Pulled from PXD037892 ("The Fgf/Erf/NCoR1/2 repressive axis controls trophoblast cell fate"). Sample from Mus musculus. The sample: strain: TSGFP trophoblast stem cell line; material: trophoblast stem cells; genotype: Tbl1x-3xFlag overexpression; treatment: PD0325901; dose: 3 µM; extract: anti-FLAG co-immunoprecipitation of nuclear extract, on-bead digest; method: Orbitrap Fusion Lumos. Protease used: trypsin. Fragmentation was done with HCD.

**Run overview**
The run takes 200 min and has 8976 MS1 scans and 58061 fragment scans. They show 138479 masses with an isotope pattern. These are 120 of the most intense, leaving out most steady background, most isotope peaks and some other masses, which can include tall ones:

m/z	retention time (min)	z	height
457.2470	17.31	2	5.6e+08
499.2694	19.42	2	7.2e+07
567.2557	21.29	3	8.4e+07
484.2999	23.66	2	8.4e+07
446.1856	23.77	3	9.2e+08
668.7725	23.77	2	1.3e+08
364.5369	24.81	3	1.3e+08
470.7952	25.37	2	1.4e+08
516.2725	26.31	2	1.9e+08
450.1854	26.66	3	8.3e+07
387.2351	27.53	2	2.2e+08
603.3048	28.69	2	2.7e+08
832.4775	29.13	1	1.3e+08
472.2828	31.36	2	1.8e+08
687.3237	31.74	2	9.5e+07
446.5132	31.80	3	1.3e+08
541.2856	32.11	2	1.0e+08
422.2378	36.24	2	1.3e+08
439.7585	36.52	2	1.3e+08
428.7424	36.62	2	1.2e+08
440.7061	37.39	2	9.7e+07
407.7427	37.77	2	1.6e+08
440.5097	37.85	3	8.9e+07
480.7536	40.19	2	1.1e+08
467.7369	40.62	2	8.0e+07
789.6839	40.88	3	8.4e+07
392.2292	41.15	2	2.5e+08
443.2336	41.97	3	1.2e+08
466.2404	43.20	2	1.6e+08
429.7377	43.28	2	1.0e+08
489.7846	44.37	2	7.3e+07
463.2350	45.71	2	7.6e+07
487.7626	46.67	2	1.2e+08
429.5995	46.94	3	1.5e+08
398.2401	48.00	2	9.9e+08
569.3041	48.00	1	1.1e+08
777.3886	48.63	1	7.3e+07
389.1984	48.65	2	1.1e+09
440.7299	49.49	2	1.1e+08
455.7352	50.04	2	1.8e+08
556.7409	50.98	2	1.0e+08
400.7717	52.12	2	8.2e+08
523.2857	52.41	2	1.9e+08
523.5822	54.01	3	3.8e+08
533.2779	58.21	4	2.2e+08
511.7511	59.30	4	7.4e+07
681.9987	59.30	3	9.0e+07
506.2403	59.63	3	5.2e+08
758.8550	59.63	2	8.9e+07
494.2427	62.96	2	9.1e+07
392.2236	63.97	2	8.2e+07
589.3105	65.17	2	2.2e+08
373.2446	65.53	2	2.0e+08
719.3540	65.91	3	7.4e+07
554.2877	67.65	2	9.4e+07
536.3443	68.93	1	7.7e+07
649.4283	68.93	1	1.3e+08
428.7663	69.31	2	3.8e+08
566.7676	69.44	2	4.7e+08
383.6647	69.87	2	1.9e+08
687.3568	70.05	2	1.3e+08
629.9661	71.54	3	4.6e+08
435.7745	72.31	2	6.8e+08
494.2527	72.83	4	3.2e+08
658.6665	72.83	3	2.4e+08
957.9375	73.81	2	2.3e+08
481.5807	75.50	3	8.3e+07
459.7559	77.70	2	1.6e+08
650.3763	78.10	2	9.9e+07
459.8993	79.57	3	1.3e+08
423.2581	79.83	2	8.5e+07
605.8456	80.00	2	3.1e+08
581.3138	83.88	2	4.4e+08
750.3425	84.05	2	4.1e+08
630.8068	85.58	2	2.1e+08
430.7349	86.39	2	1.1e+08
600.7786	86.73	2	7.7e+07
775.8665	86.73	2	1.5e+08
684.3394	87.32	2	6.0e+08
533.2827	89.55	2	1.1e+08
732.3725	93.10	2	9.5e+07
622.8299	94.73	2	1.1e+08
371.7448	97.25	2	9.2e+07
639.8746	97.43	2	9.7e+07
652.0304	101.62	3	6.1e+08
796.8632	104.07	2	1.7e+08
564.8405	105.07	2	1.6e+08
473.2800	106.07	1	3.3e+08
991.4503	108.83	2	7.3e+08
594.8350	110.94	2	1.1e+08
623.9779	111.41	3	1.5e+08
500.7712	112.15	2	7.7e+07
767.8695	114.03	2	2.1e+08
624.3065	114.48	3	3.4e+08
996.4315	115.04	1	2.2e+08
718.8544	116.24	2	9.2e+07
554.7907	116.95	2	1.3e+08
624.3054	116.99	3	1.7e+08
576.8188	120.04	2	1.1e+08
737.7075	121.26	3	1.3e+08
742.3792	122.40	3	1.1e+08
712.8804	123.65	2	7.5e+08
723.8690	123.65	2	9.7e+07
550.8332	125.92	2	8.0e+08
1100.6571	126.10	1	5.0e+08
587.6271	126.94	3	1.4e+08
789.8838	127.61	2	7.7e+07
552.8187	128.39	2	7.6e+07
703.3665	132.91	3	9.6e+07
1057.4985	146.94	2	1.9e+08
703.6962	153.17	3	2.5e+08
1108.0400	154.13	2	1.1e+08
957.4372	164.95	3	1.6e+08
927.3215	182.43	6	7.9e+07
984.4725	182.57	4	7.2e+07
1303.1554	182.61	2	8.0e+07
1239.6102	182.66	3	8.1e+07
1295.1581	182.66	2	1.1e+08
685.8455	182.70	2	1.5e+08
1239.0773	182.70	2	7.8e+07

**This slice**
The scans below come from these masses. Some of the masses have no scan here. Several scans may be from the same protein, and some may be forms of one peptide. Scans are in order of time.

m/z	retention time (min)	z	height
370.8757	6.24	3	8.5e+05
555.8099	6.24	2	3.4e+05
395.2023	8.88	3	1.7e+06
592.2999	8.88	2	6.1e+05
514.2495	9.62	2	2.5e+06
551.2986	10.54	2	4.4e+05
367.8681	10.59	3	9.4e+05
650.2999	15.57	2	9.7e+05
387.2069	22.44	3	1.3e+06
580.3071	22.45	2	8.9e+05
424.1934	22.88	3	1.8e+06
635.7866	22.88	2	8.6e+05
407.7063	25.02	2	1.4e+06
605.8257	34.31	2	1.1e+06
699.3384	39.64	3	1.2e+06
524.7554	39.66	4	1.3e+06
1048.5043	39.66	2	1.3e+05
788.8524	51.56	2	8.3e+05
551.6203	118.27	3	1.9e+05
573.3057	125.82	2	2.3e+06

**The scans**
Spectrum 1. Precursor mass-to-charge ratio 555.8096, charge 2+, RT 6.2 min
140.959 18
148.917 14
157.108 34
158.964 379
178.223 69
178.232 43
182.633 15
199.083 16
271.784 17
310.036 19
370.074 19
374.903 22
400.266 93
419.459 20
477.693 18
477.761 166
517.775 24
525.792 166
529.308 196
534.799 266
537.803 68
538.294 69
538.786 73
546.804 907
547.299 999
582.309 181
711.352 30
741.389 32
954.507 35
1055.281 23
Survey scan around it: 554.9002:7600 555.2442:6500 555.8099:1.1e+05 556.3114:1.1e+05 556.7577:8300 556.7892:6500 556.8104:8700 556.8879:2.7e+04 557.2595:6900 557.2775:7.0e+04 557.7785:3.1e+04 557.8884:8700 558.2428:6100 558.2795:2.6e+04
Identified fragments:
400.266 → y3
529.308 → y4
741.389 → y6
954.507 → y8
477.761 → y8(2+)
582.309 → b5
711.352 → b6
157.108 → y1-H2O
546.804 → prec-H2O(2+)
547.299 → prec-NH3(2+)
Hits: {"RGRPDEKPR": "98%"}
From: Hepatoma-derived growth factor-related protein 2 (Hdgfl2, Q3UMU9)

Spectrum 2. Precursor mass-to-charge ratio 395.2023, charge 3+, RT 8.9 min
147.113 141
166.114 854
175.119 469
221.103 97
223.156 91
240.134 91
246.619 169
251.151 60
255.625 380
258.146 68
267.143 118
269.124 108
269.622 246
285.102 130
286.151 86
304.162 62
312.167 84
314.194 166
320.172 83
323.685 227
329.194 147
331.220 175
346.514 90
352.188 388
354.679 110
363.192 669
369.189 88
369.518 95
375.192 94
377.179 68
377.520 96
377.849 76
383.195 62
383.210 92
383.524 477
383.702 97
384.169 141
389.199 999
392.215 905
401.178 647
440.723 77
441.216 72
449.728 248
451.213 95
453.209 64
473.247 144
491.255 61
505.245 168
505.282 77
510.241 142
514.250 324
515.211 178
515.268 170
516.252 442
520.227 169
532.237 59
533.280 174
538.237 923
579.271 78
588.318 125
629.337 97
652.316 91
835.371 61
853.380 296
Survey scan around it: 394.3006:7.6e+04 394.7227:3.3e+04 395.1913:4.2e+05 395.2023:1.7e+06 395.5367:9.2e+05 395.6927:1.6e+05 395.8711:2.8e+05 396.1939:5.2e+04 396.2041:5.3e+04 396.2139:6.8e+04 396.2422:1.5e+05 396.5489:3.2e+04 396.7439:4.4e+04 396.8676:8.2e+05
Identified fragments:
175.119 → y1
331.220 → y2
166.114 → y2(2+)
533.280 → y4
267.143 → y4(2+)
323.685 → y5(2+)
392.215 → y6(2+)
449.728 → y7(2+)
352.188 → y8(3+)
286.151 → b2
401.178 → b3
538.237 → b4
269.622 → b4(2+)
853.380 → b7
505.245 → b8(2+)
314.194 → y2-NH3
515.268 → y4-H2O
516.252 → y4-NH3
629.337 → y5-NH3
383.210 → y6-H2O(2+)
383.702 → y6-NH3(2+)
440.723 → y7-H2O(2+)
441.216 → y7-NH3(2+)
269.124 → b2-NH3
520.227 → b4-H2O
835.371 → b7-H2O
510.241 → a4
389.199 → prec-H2O(3+)
223.156 → int HI-CO
251.151 → int HI
453.209 → int DHIS
Hits: {"ERDHISDRR": "99%"}
From: Isoform 2 of Splicing regulatory glutamine/lysine-rich protein 1 (Srek1, Q8BZX4-2) (or a close relative)

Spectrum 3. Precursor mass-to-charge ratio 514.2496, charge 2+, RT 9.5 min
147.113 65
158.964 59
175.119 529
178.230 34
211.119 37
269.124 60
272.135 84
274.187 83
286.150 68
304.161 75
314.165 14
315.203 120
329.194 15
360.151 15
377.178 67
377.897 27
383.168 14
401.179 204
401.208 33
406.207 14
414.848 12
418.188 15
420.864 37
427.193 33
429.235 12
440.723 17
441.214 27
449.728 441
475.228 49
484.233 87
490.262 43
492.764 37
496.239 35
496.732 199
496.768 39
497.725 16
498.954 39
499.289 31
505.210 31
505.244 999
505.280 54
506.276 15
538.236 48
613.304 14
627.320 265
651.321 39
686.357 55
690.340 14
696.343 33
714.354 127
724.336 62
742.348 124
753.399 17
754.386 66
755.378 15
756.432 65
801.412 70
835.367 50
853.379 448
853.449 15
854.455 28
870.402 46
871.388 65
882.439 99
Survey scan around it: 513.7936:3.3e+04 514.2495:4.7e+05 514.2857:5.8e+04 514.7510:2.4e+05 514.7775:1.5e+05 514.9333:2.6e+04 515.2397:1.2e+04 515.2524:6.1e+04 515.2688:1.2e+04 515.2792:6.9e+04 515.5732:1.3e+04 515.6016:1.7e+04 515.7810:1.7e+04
Against scan 2, this peptide measures about 156.10 Da lighter. Shared peaks include scan 2's b2, b3, b4, b7 and y1. Moved by the same mass, divided by the ion's charge: that scan's b8(2+) to 427.193 (b7(2+) here), y4 to 377.178 (y3 here), y6(2+) to 314.165 (y5(2+) here).
Identified fragments:
175.119 → y1
377.178 → y3
490.262 → y4
627.320 → y5
314.165 → y5(2+)
742.348 → y6
449.728 → y7(2+)
286.150 → b2
401.179 → b3
538.236 → b4
651.321 → b5
853.379 → b7
427.193 → b7(2+)
272.135 → y2-H2O
360.151 → y3-NH3
724.336 → y6-H2O
440.723 → y7-H2O(2+)
441.214 → y7-NH3(2+)
269.124 → b2-NH3
383.168 → b3-H2O
835.367 → b7-H2O
418.188 → b7-H2O(2+)
505.244 → prec-H2O(2+)
Hits: {"ERDHISDR": "99%"}
From: Isoform 2 of Splicing regulatory glutamine/lysine-rich protein 1 (Srek1, Q8BZX4-2) (or a close relative)

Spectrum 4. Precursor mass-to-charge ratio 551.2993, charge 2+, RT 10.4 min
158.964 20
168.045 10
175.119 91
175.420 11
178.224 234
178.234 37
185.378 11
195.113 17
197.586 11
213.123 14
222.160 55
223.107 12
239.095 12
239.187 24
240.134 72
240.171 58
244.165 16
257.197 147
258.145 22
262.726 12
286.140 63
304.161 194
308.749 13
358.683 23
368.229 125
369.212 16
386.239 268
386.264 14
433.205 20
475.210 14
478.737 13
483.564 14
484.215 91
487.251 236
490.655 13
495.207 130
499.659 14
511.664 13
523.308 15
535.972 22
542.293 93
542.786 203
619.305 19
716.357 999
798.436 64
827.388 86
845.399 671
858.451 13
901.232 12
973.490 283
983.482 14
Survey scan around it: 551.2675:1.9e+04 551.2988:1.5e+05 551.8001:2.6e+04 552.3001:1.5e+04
Identified fragments:
175.119 → y1
304.161 → y2
433.205 → y3
619.305 → y5
716.357 → y6
358.683 → y6(2+)
845.399 → y7
973.490 → y8
487.251 → y8(2+)
257.197 → b2
386.239 → b3
798.436 → b7
827.388 → y7-H2O
478.737 → y8-NH3(2+)
239.187 → b2-H2O
240.171 → b2-NH3
368.229 → b3-H2O
369.212 → b3-NH3
542.293 → prec-H2O(2+)
542.786 → prec-NH3(2+)
240.134 → int KE-H2O
258.145 → int KE
Hits: {"KKEPSVEER": "99%"}
From: Hepatoma-derived growth factor-related protein 2 (Hdgfl2, Q3UMU9)

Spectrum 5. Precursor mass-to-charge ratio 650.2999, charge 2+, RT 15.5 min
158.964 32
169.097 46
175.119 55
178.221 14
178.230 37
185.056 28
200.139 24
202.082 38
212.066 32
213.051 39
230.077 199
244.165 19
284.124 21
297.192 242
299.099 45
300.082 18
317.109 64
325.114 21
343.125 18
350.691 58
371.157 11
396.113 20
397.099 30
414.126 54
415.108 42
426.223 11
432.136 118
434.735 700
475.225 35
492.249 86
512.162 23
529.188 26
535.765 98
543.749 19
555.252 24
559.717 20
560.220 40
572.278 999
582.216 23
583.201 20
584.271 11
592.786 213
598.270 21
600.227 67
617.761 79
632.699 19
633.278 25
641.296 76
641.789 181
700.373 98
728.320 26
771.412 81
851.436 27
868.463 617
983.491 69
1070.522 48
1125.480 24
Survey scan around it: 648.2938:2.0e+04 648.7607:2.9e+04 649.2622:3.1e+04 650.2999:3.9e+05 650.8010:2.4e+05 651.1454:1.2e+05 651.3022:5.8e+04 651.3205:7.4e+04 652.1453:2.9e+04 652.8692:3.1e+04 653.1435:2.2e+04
Identified fragments:
175.119 → y1
475.225 → y4
572.278 → y5
700.373 → y6
350.691 → y6(2+)
771.412 → y7
868.463 → y8
434.735 → y8(2+)
983.491 → y9
492.249 → y9(2+)
1070.522 → y10
535.765 → y10(2+)
592.786 → y11(2+)
230.077 → b2
317.109 → b3
432.136 → b4
529.188 → b5
600.227 → b6
728.320 → b7
1125.480 → b11
555.252 → y5-NH3
851.436 → y8-NH3
426.223 → y8-NH3(2+)
584.271 → y11-NH3(2+)
212.066 → b2-H2O
213.051 → b2-NH3
299.099 → b3-H2O
300.082 → b3-NH3
414.126 → b4-H2O
415.108 → b4-NH3
512.162 → b5-NH3
582.216 → b6-H2O
583.201 → b6-NH3
202.082 → a2
641.296 → prec-H2O(2+)
641.789 → prec-NH3(2+)
169.097 → int PA
200.139 → int AK
284.124 → int DPA
297.192 → int PAK
371.157 → int SDPA
Hits: {"DNSDPAKPGNER": "99%"}
From: Hepatoma-derived growth factor-related protein 2 (Hdgfl2, Q3UMU9)

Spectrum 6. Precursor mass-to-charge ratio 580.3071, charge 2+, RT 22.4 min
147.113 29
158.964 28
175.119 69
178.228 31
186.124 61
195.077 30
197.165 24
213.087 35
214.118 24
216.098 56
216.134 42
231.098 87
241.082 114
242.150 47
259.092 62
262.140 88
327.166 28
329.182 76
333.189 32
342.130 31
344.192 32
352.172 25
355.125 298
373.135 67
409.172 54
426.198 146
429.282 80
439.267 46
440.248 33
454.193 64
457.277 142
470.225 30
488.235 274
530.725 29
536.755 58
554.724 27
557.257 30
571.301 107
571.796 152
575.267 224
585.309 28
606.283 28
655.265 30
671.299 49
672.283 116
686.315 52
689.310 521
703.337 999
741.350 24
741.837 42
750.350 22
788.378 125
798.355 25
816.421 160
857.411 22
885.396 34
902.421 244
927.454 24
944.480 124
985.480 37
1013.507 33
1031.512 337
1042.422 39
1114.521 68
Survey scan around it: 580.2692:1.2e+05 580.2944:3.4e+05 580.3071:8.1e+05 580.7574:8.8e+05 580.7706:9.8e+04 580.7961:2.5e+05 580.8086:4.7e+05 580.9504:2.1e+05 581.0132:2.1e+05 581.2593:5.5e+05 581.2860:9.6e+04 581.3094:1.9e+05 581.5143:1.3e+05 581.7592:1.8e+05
Identified fragments:
175.119 → y1
333.189 → y3
606.283 → y6
703.337 → y7
352.172 → y7(2+)
816.421 → y8
944.480 → y9
1031.512 → y10
216.134 → b2
344.192 → b3
457.277 → b4
686.315 → y7-NH3
927.454 → y9-NH3
1013.507 → y10-H2O
327.166 → b3-NH3
439.267 → b4-H2O
440.248 → b4-NH3
429.282 → a4
571.301 → prec-H2O(2+)
571.796 → prec-NH3(2+)
216.098 → int SQ
242.150 → int QL
329.182 → int SQL
Hits: {"KSQLPGSESAR": "99%"}
From: Hepatoma-derived growth factor-related protein 2 (Hdgfl2, Q3UMU9)
Likely interfering peptide: EENVNSPEDK (2+, m/z 580.76): y1 147.113, b2 259.092, y2 262.140, b3 373.135, y4 488.235, y5 575.267, y6 689.310, y7 788.378, y8 902.421

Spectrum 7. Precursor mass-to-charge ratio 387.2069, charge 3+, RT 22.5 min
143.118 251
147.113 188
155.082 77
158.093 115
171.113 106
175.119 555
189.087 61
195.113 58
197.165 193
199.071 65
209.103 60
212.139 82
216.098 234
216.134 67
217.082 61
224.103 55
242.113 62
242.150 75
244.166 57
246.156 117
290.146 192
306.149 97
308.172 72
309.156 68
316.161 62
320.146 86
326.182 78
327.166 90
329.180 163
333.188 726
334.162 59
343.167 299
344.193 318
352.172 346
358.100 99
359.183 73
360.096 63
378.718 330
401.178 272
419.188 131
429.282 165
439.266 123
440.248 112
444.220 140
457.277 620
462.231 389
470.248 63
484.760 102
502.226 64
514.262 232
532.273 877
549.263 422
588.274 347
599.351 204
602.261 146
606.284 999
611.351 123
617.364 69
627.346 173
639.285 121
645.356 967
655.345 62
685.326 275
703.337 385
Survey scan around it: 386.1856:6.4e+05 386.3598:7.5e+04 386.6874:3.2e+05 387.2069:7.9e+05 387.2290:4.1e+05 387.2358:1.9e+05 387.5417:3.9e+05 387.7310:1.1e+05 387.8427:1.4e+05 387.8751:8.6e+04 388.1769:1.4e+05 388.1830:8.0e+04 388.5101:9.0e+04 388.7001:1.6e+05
Same neutral mass as scan 6, in a different charge state and at about the same time. The peaks in common include scan 6's b2, b3, b4, y1, y3, y6, y7 and y7(2+).
Identified fragments:
175.119 → y1
246.156 → y2
333.188 → y3
462.231 → y4
549.263 → y5
606.284 → y6
703.337 → y7
352.172 → y7(2+)
216.134 → b2
344.193 → b3
457.277 → b4
611.351 → b6
158.093 → y1-NH3
316.161 → y3-NH3
444.220 → y4-H2O
588.274 → y6-H2O
685.326 → y7-H2O
343.167 → y7-H2O(2+)
326.182 → b3-H2O
327.166 → b3-NH3
439.266 → b4-H2O
440.248 → b4-NH3
429.282 → a4
155.082 → int PG
189.087 → int SE-CO
199.071 → int SE-H2O
216.098 → int SQ
217.082 → int SE
224.103 → int PGS-H2O
242.113 → int PGS
242.150 → int QL
329.180 → int SQL
Hits: {"KSQLPGSESAR": "99%"}
From: Hepatoma-derived growth factor-related protein 2 (Hdgfl2, Q3UMU9)

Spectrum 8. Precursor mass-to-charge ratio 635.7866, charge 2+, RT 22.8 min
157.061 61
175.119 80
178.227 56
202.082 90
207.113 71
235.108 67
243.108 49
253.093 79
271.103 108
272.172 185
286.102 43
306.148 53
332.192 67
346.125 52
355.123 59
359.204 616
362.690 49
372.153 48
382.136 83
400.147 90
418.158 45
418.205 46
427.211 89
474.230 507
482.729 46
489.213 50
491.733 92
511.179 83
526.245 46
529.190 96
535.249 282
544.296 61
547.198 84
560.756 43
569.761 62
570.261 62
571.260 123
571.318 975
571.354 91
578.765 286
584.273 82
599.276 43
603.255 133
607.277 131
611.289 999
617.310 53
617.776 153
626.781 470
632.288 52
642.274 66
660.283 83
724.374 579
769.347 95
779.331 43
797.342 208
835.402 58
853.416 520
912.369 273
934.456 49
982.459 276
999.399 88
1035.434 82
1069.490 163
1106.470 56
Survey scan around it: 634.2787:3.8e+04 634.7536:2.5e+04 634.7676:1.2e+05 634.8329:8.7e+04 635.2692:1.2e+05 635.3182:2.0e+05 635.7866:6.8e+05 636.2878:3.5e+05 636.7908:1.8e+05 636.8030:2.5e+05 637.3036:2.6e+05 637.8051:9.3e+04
Identified fragments:
175.119 → y1
272.172 → y2
359.204 → y3
474.230 → y4
611.289 → y5
724.374 → y6
362.690 → y6(2+)
853.416 → y7
427.211 → y7(2+)
982.459 → y8
491.733 → y8(2+)
1069.490 → y9
535.249 → y9(2+)
578.765 → y10(2+)
607.277 → y11(2+)
202.082 → b3
418.158 → b5
547.198 → b6
660.283 → b7
797.342 → b8
912.369 → b9
999.399 → b10
835.402 → y7-H2O
418.205 → y7-H2O(2+)
482.729 → y8-H2O(2+)
526.245 → y9-H2O(2+)
569.761 → y10-H2O(2+)
271.103 → b4-H2O
400.147 → b5-H2O
529.190 → b6-H2O
642.274 → b7-H2O
779.331 → b8-H2O
632.288 → a7
769.347 → a8
626.781 → prec-H2O(2+)
253.093 → int HD
346.125 → int SEE
570.261 → y10-H2O(2+) 13C
Hits: {"GGSSEELHDSPR": "99%"}
From: Hepatoma-derived growth factor-related protein 2 (Hdgfl2, Q3UMU9)

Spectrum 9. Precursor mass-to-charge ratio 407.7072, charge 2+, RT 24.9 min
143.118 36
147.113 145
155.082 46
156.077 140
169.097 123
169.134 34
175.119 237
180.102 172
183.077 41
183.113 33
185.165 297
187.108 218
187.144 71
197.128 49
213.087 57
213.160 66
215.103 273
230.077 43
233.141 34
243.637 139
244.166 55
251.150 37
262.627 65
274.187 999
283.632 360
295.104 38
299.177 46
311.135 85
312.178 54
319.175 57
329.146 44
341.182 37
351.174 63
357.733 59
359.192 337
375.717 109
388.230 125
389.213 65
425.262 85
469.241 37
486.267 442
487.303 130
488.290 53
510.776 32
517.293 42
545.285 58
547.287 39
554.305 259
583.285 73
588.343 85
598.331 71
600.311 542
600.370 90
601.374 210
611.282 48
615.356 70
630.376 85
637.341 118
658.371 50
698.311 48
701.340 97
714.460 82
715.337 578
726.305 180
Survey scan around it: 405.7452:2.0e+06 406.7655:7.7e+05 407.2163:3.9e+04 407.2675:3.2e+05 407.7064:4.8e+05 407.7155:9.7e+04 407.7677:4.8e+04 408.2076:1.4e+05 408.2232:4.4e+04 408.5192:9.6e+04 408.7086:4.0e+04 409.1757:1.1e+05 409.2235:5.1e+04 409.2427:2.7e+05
Identified fragments:
175.119 → y1
274.187 → y2
389.213 → y3
486.267 → y4
243.637 → y4(2+)
600.311 → y5
715.337 → y6
215.103 → b2
329.146 → b3
469.241 → y4-NH3
583.285 → y5-NH3
698.311 → y6-NH3
311.135 → b3-H2O
187.108 → a2
213.087 → int PD
230.077 → int DN
Hits: {"VDNPDVR": "99%"}
From: Hepatoma-derived growth factor-related protein 2 (Hdgfl2, Q3UMU9)

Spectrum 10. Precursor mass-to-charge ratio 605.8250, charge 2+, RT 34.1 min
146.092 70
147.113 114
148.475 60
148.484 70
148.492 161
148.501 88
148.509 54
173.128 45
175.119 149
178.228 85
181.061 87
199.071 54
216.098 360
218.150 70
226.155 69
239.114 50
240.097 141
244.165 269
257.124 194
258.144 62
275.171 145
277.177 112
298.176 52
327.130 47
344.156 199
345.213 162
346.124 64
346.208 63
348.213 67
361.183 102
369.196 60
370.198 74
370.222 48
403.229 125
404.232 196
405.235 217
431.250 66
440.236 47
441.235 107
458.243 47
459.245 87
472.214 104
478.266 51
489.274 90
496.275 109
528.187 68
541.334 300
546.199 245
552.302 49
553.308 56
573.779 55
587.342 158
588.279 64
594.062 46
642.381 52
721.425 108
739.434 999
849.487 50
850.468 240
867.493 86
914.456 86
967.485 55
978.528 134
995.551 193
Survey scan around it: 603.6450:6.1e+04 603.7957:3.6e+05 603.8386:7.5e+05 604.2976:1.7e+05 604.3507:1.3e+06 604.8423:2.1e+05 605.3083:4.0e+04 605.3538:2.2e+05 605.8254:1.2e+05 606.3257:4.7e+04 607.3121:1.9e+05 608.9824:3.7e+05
Identified fragments:
147.113 → y1
244.165 → y2
345.213 → y3
541.334 → y5
642.381 → y6
739.434 → y7
370.222 → y7(2+)
867.493 → y8
995.551 → y9
216.098 → b2
344.156 → b3
472.214 → b4
967.485 → b9
226.155 → y2-H2O
721.425 → y7-H2O
849.487 → y8-H2O
850.468 → y8-NH3
978.528 → y9-NH3
489.274 → y9-H2O(2+)
553.308 → y10-H2O(2+)
199.071 → b2-NH3
327.130 → b3-NH3
257.124 → int QQ
298.176 → int TPV
496.275 → int PTPVT
Hits: {"SQQQPTPVTPK": "99%"}
From: Histone acetyltransferase KAT7 (Kat7, Q5SVQ0)

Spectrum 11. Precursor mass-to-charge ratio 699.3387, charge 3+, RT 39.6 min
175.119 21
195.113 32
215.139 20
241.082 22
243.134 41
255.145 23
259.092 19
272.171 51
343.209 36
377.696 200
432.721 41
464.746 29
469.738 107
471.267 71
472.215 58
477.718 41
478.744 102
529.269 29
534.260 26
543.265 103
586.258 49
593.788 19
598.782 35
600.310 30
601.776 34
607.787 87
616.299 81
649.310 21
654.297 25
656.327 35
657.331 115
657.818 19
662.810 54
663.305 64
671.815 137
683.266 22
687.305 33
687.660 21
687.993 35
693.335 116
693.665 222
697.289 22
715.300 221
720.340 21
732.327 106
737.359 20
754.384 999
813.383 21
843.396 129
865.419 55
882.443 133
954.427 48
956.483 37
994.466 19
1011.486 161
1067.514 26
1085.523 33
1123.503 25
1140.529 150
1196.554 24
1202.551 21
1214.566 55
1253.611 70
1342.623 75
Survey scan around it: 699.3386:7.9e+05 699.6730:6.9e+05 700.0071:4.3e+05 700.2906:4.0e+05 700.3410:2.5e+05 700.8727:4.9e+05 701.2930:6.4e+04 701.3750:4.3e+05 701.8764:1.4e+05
Identified fragments:
175.119 → y1
272.171 → y2
343.209 → y3
471.267 → y4
600.310 → y5
657.331 → y6
754.384 → y7
377.696 → y7(2+)
882.443 → y8
1011.486 → y9
1140.529 → y10
1253.611 → y11
656.327 → y17(3+)
472.215 → b4
586.258 → b5
715.300 → b6
843.396 → b7
956.483 → b8
478.744 → b8(2+)
1085.523 → b9
543.265 → b9(2+)
1214.566 → b10
607.787 → b10(2+)
1342.623 → b11
671.815 → b11(2+)
720.340 → b12(2+)
255.145 → y2-NH3
737.359 → y7-NH3
865.419 → y8-NH3
432.721 → y8-H2O(2+)
994.466 → y9-NH3
1123.503 → y10-NH3
697.289 → b6-H2O
469.738 → b8-H2O(2+)
1067.514 → b9-H2O
534.260 → b9-H2O(2+)
1196.554 → b10-H2O
598.782 → b10-H2O(2+)
662.810 → b11-H2O(2+)
663.305 → b11-NH3(2+)
687.305 → a6
693.335 → prec-H2O(3+)
693.665 → prec-NH3(3+)
215.139 → int LE-CO
241.082 → int EE-H2O
243.134 → int LE
259.092 → int EE
Hits: {"ERADNEKLEEQPGEQAPR": "99%"}
From: Hepatoma-derived growth factor-related protein 2 (Hdgfl2, Q3UMU9)

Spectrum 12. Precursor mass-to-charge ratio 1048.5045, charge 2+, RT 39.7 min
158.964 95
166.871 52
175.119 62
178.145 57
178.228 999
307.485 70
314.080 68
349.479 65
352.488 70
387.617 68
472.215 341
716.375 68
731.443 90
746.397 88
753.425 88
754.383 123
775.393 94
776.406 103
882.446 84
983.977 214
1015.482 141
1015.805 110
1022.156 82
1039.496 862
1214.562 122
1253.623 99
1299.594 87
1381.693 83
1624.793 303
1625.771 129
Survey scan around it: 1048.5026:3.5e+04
Same neutral mass as scan 11, in a different charge state and at about the same time. The peaks in common include scan 11's b4, b10, y1, y7, y8 and y11.
Identified fragments:
175.119 → y1
754.383 → y7
882.446 → y8
1253.623 → y11
1381.693 → y12
1624.793 → y14
983.977 → y17(2+)
472.215 → b4
1214.562 → b10
1039.496 → prec-H2O(2+)
Hits: {"ERADNEKLEEQPGEQAPR": "90%"}
From: Hepatoma-derived growth factor-related protein 2 (Hdgfl2, Q3UMU9)

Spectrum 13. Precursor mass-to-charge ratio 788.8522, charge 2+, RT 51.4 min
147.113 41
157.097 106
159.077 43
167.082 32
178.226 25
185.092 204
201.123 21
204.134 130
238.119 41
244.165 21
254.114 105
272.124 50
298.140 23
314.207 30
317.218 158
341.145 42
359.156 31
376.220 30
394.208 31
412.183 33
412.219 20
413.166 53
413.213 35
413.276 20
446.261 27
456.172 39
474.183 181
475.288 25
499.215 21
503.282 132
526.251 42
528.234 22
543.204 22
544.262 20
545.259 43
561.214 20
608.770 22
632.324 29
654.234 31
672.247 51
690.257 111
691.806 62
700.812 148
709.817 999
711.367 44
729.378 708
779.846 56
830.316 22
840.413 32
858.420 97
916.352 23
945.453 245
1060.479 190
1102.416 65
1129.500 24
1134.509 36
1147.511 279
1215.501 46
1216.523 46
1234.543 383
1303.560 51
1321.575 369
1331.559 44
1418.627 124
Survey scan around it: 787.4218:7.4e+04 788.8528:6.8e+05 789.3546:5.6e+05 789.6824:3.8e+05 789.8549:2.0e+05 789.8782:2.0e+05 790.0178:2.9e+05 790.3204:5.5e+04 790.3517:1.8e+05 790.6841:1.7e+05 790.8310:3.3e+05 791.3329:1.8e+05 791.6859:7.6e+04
Identified fragments:
147.113 → y1
204.134 → y2
317.218 → y3
446.261 → y4
503.282 → y5
632.324 → y6
729.378 → y7
858.420 → y8
945.453 → y9
1060.479 → y10
1147.511 → y11
1234.543 → y12
1321.575 → y13
1418.627 → y14
709.817 → y14(2+)
159.077 → b2
711.367 → y7-H2O
840.413 → y8-H2O
1129.500 → y11-H2O
1216.523 → y12-H2O
608.770 → y12-H2O(2+)
1303.560 → y13-H2O
700.812 → y14-H2O(2+)
238.119 → b3-H2O
412.183 → b5-H2O
499.215 → b6-H2O
830.316 → b9-H2O
779.846 → prec-H2O(2+)
157.097 → int PS-CO
167.082 → int PS-H2O
185.092 → int PS
254.114 → int PSS-H2O
272.124 → int PSS
359.156 → int PSSS
413.166 → int EPEG
474.183 → int PSSSD
526.251 → int PEGEL
561.214 → int PSSSDS
Hits: {"GTPSSSDSEPEGELGK": "99%"}
From: Hepatoma-derived growth factor-related protein 2 (Hdgfl2, Q3UMU9)

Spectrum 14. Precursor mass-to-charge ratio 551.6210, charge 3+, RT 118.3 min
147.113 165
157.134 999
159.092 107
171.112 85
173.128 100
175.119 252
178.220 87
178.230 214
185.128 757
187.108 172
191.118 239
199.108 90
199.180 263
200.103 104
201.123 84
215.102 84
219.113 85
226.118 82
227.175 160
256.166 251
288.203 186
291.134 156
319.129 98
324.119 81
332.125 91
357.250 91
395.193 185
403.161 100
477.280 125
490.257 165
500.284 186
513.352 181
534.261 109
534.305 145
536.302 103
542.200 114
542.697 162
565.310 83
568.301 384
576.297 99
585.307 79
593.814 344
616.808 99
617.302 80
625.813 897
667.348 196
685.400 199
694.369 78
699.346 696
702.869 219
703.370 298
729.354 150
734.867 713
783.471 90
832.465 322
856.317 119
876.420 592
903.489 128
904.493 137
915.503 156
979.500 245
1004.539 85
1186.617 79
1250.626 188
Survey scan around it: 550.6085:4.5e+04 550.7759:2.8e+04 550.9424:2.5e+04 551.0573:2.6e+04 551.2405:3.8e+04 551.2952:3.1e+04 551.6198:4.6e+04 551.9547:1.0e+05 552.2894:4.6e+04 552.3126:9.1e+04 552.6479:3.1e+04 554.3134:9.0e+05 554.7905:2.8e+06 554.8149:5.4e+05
Identified fragments:
147.113 → y1
357.250 → y3
513.352 → y4
685.400 → y6
832.465 → y7
979.500 → y8
490.257 → y8(2+)
568.301 → y10(2+)
1250.626 → y11
625.813 → y11(2+)
699.346 → y12(2+)
734.867 → y13(2+)
185.128 → b2
256.166 → b3
915.503 → y8-CH4SO
536.302 → y10-CH4SO(2+)
1186.617 → y11-CH4SO
593.814 → y11-CH4SO(2+)
616.808 → y11-H2O(2+)
617.302 → y11-NH3(2+)
667.348 → y12-CH4SO(2+)
702.869 → y13-CH4SO(2+)
157.134 → a2
191.118 → int AF-CO
219.113 → int AF
703.370 → y13-CH4SO(2+) 13C
Hits: {"ALAFN(+0.98)GVM(+15.99)FGDRPLK": "99%"}
From: Isoform 2 of Splicing regulatory glutamine/lysine-rich protein 1 (Srek1, Q8BZX4-2) (or a close relative)

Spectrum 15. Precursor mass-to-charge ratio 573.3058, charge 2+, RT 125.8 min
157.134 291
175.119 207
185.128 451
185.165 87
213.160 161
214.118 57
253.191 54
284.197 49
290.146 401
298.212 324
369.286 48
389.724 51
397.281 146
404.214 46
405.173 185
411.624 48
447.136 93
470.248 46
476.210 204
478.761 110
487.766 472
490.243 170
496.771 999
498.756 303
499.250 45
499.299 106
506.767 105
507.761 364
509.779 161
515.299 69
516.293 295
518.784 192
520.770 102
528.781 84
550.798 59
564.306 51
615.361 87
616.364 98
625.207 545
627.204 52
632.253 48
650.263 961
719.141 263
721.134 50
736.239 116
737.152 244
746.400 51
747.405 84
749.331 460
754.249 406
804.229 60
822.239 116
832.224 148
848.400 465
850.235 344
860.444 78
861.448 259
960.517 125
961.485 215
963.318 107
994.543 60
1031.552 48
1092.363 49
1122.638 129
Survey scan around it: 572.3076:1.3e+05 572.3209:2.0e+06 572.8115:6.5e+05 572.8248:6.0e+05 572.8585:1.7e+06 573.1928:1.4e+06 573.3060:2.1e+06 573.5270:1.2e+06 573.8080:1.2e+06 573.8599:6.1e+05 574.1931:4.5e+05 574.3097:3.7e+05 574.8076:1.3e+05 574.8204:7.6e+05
Identified fragments:
404.214 → y4
650.263 → y6
749.331 → y7
848.400 → y8
961.485 → y9
185.128 → b2
298.212 → b3
397.281 → b4
632.253 → y6-H2O
528.781 → y10-H2O(2+)
157.134 → a2
369.286 → a4
564.306 → prec-H2O(2+)
447.136 → int PC(+45.99)AE
Hits: {"ALIVVPC(+45.99)AEGK": "99%"}
From: Isoform 2 of Splicing regulatory glutamine/lysine-rich protein 1 (Srek1, Q8BZX4-2)

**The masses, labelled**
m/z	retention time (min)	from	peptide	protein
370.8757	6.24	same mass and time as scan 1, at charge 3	RGRPDEKPR	Hdgfl2
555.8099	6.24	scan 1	RGRPDEKPR	Hdgfl2
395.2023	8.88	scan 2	ERDHISDRR	Srek1 (or a close relative)
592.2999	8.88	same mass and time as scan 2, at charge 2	ERDHISDRR	Srek1 (or a close relative)
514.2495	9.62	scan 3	ERDHISDR	Srek1 (or a close relative)
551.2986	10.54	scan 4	KKEPSVEER	Hdgfl2
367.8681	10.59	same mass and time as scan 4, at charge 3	KKEPSVEER	Hdgfl2
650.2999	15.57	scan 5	DNSDPAKPGNER	Hdgfl2
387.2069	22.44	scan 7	KSQLPGSESAR	Hdgfl2
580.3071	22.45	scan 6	KSQLPGSESAR	Hdgfl2
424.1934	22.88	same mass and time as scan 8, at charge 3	GGSSEELHDSPR	Hdgfl2
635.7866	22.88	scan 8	GGSSEELHDSPR	Hdgfl2
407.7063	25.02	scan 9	VDNPDVR	Hdgfl2
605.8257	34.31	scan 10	SQQQPTPVTPK	Kat7
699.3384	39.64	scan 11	ERADNEKLEEQPGEQAPR	Hdgfl2
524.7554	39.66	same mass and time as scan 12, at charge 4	ERADNEKLEEQPGEQAPR	Hdgfl2
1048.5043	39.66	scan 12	ERADNEKLEEQPGEQAPR	Hdgfl2
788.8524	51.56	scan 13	GTPSSSDSEPEGELGK	Hdgfl2
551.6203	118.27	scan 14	ALAFN(+0.98)GVM(+15.99)FGDRPLK	Srek1 (or a close relative)
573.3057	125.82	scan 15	ALIVVPC(+45.99)AEGK	Srek1

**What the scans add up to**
- Scans 1, 4, 5, 6, 7, 8, 9, 11, 12 and 13: 8 peptides of Hepatoma-derived growth factor-related protein 2 (Hdgfl2, Q3UMU9). These scans cover residues 388-403, 411-421, 429-437, 462-470, 484-490, 565-582 and 626-649 of its 669 residues.
- Scans 2, 3, 14 and 15: 4 peptides of Isoform 2 of Splicing regulatory glutamine/lysine-rich protein 1 (Srek1, Q8BZX4-2). These scans cover residues 90-100, 241-255 and 523-531 of its 610 residues. 3 of the peptides could also come from a close relative.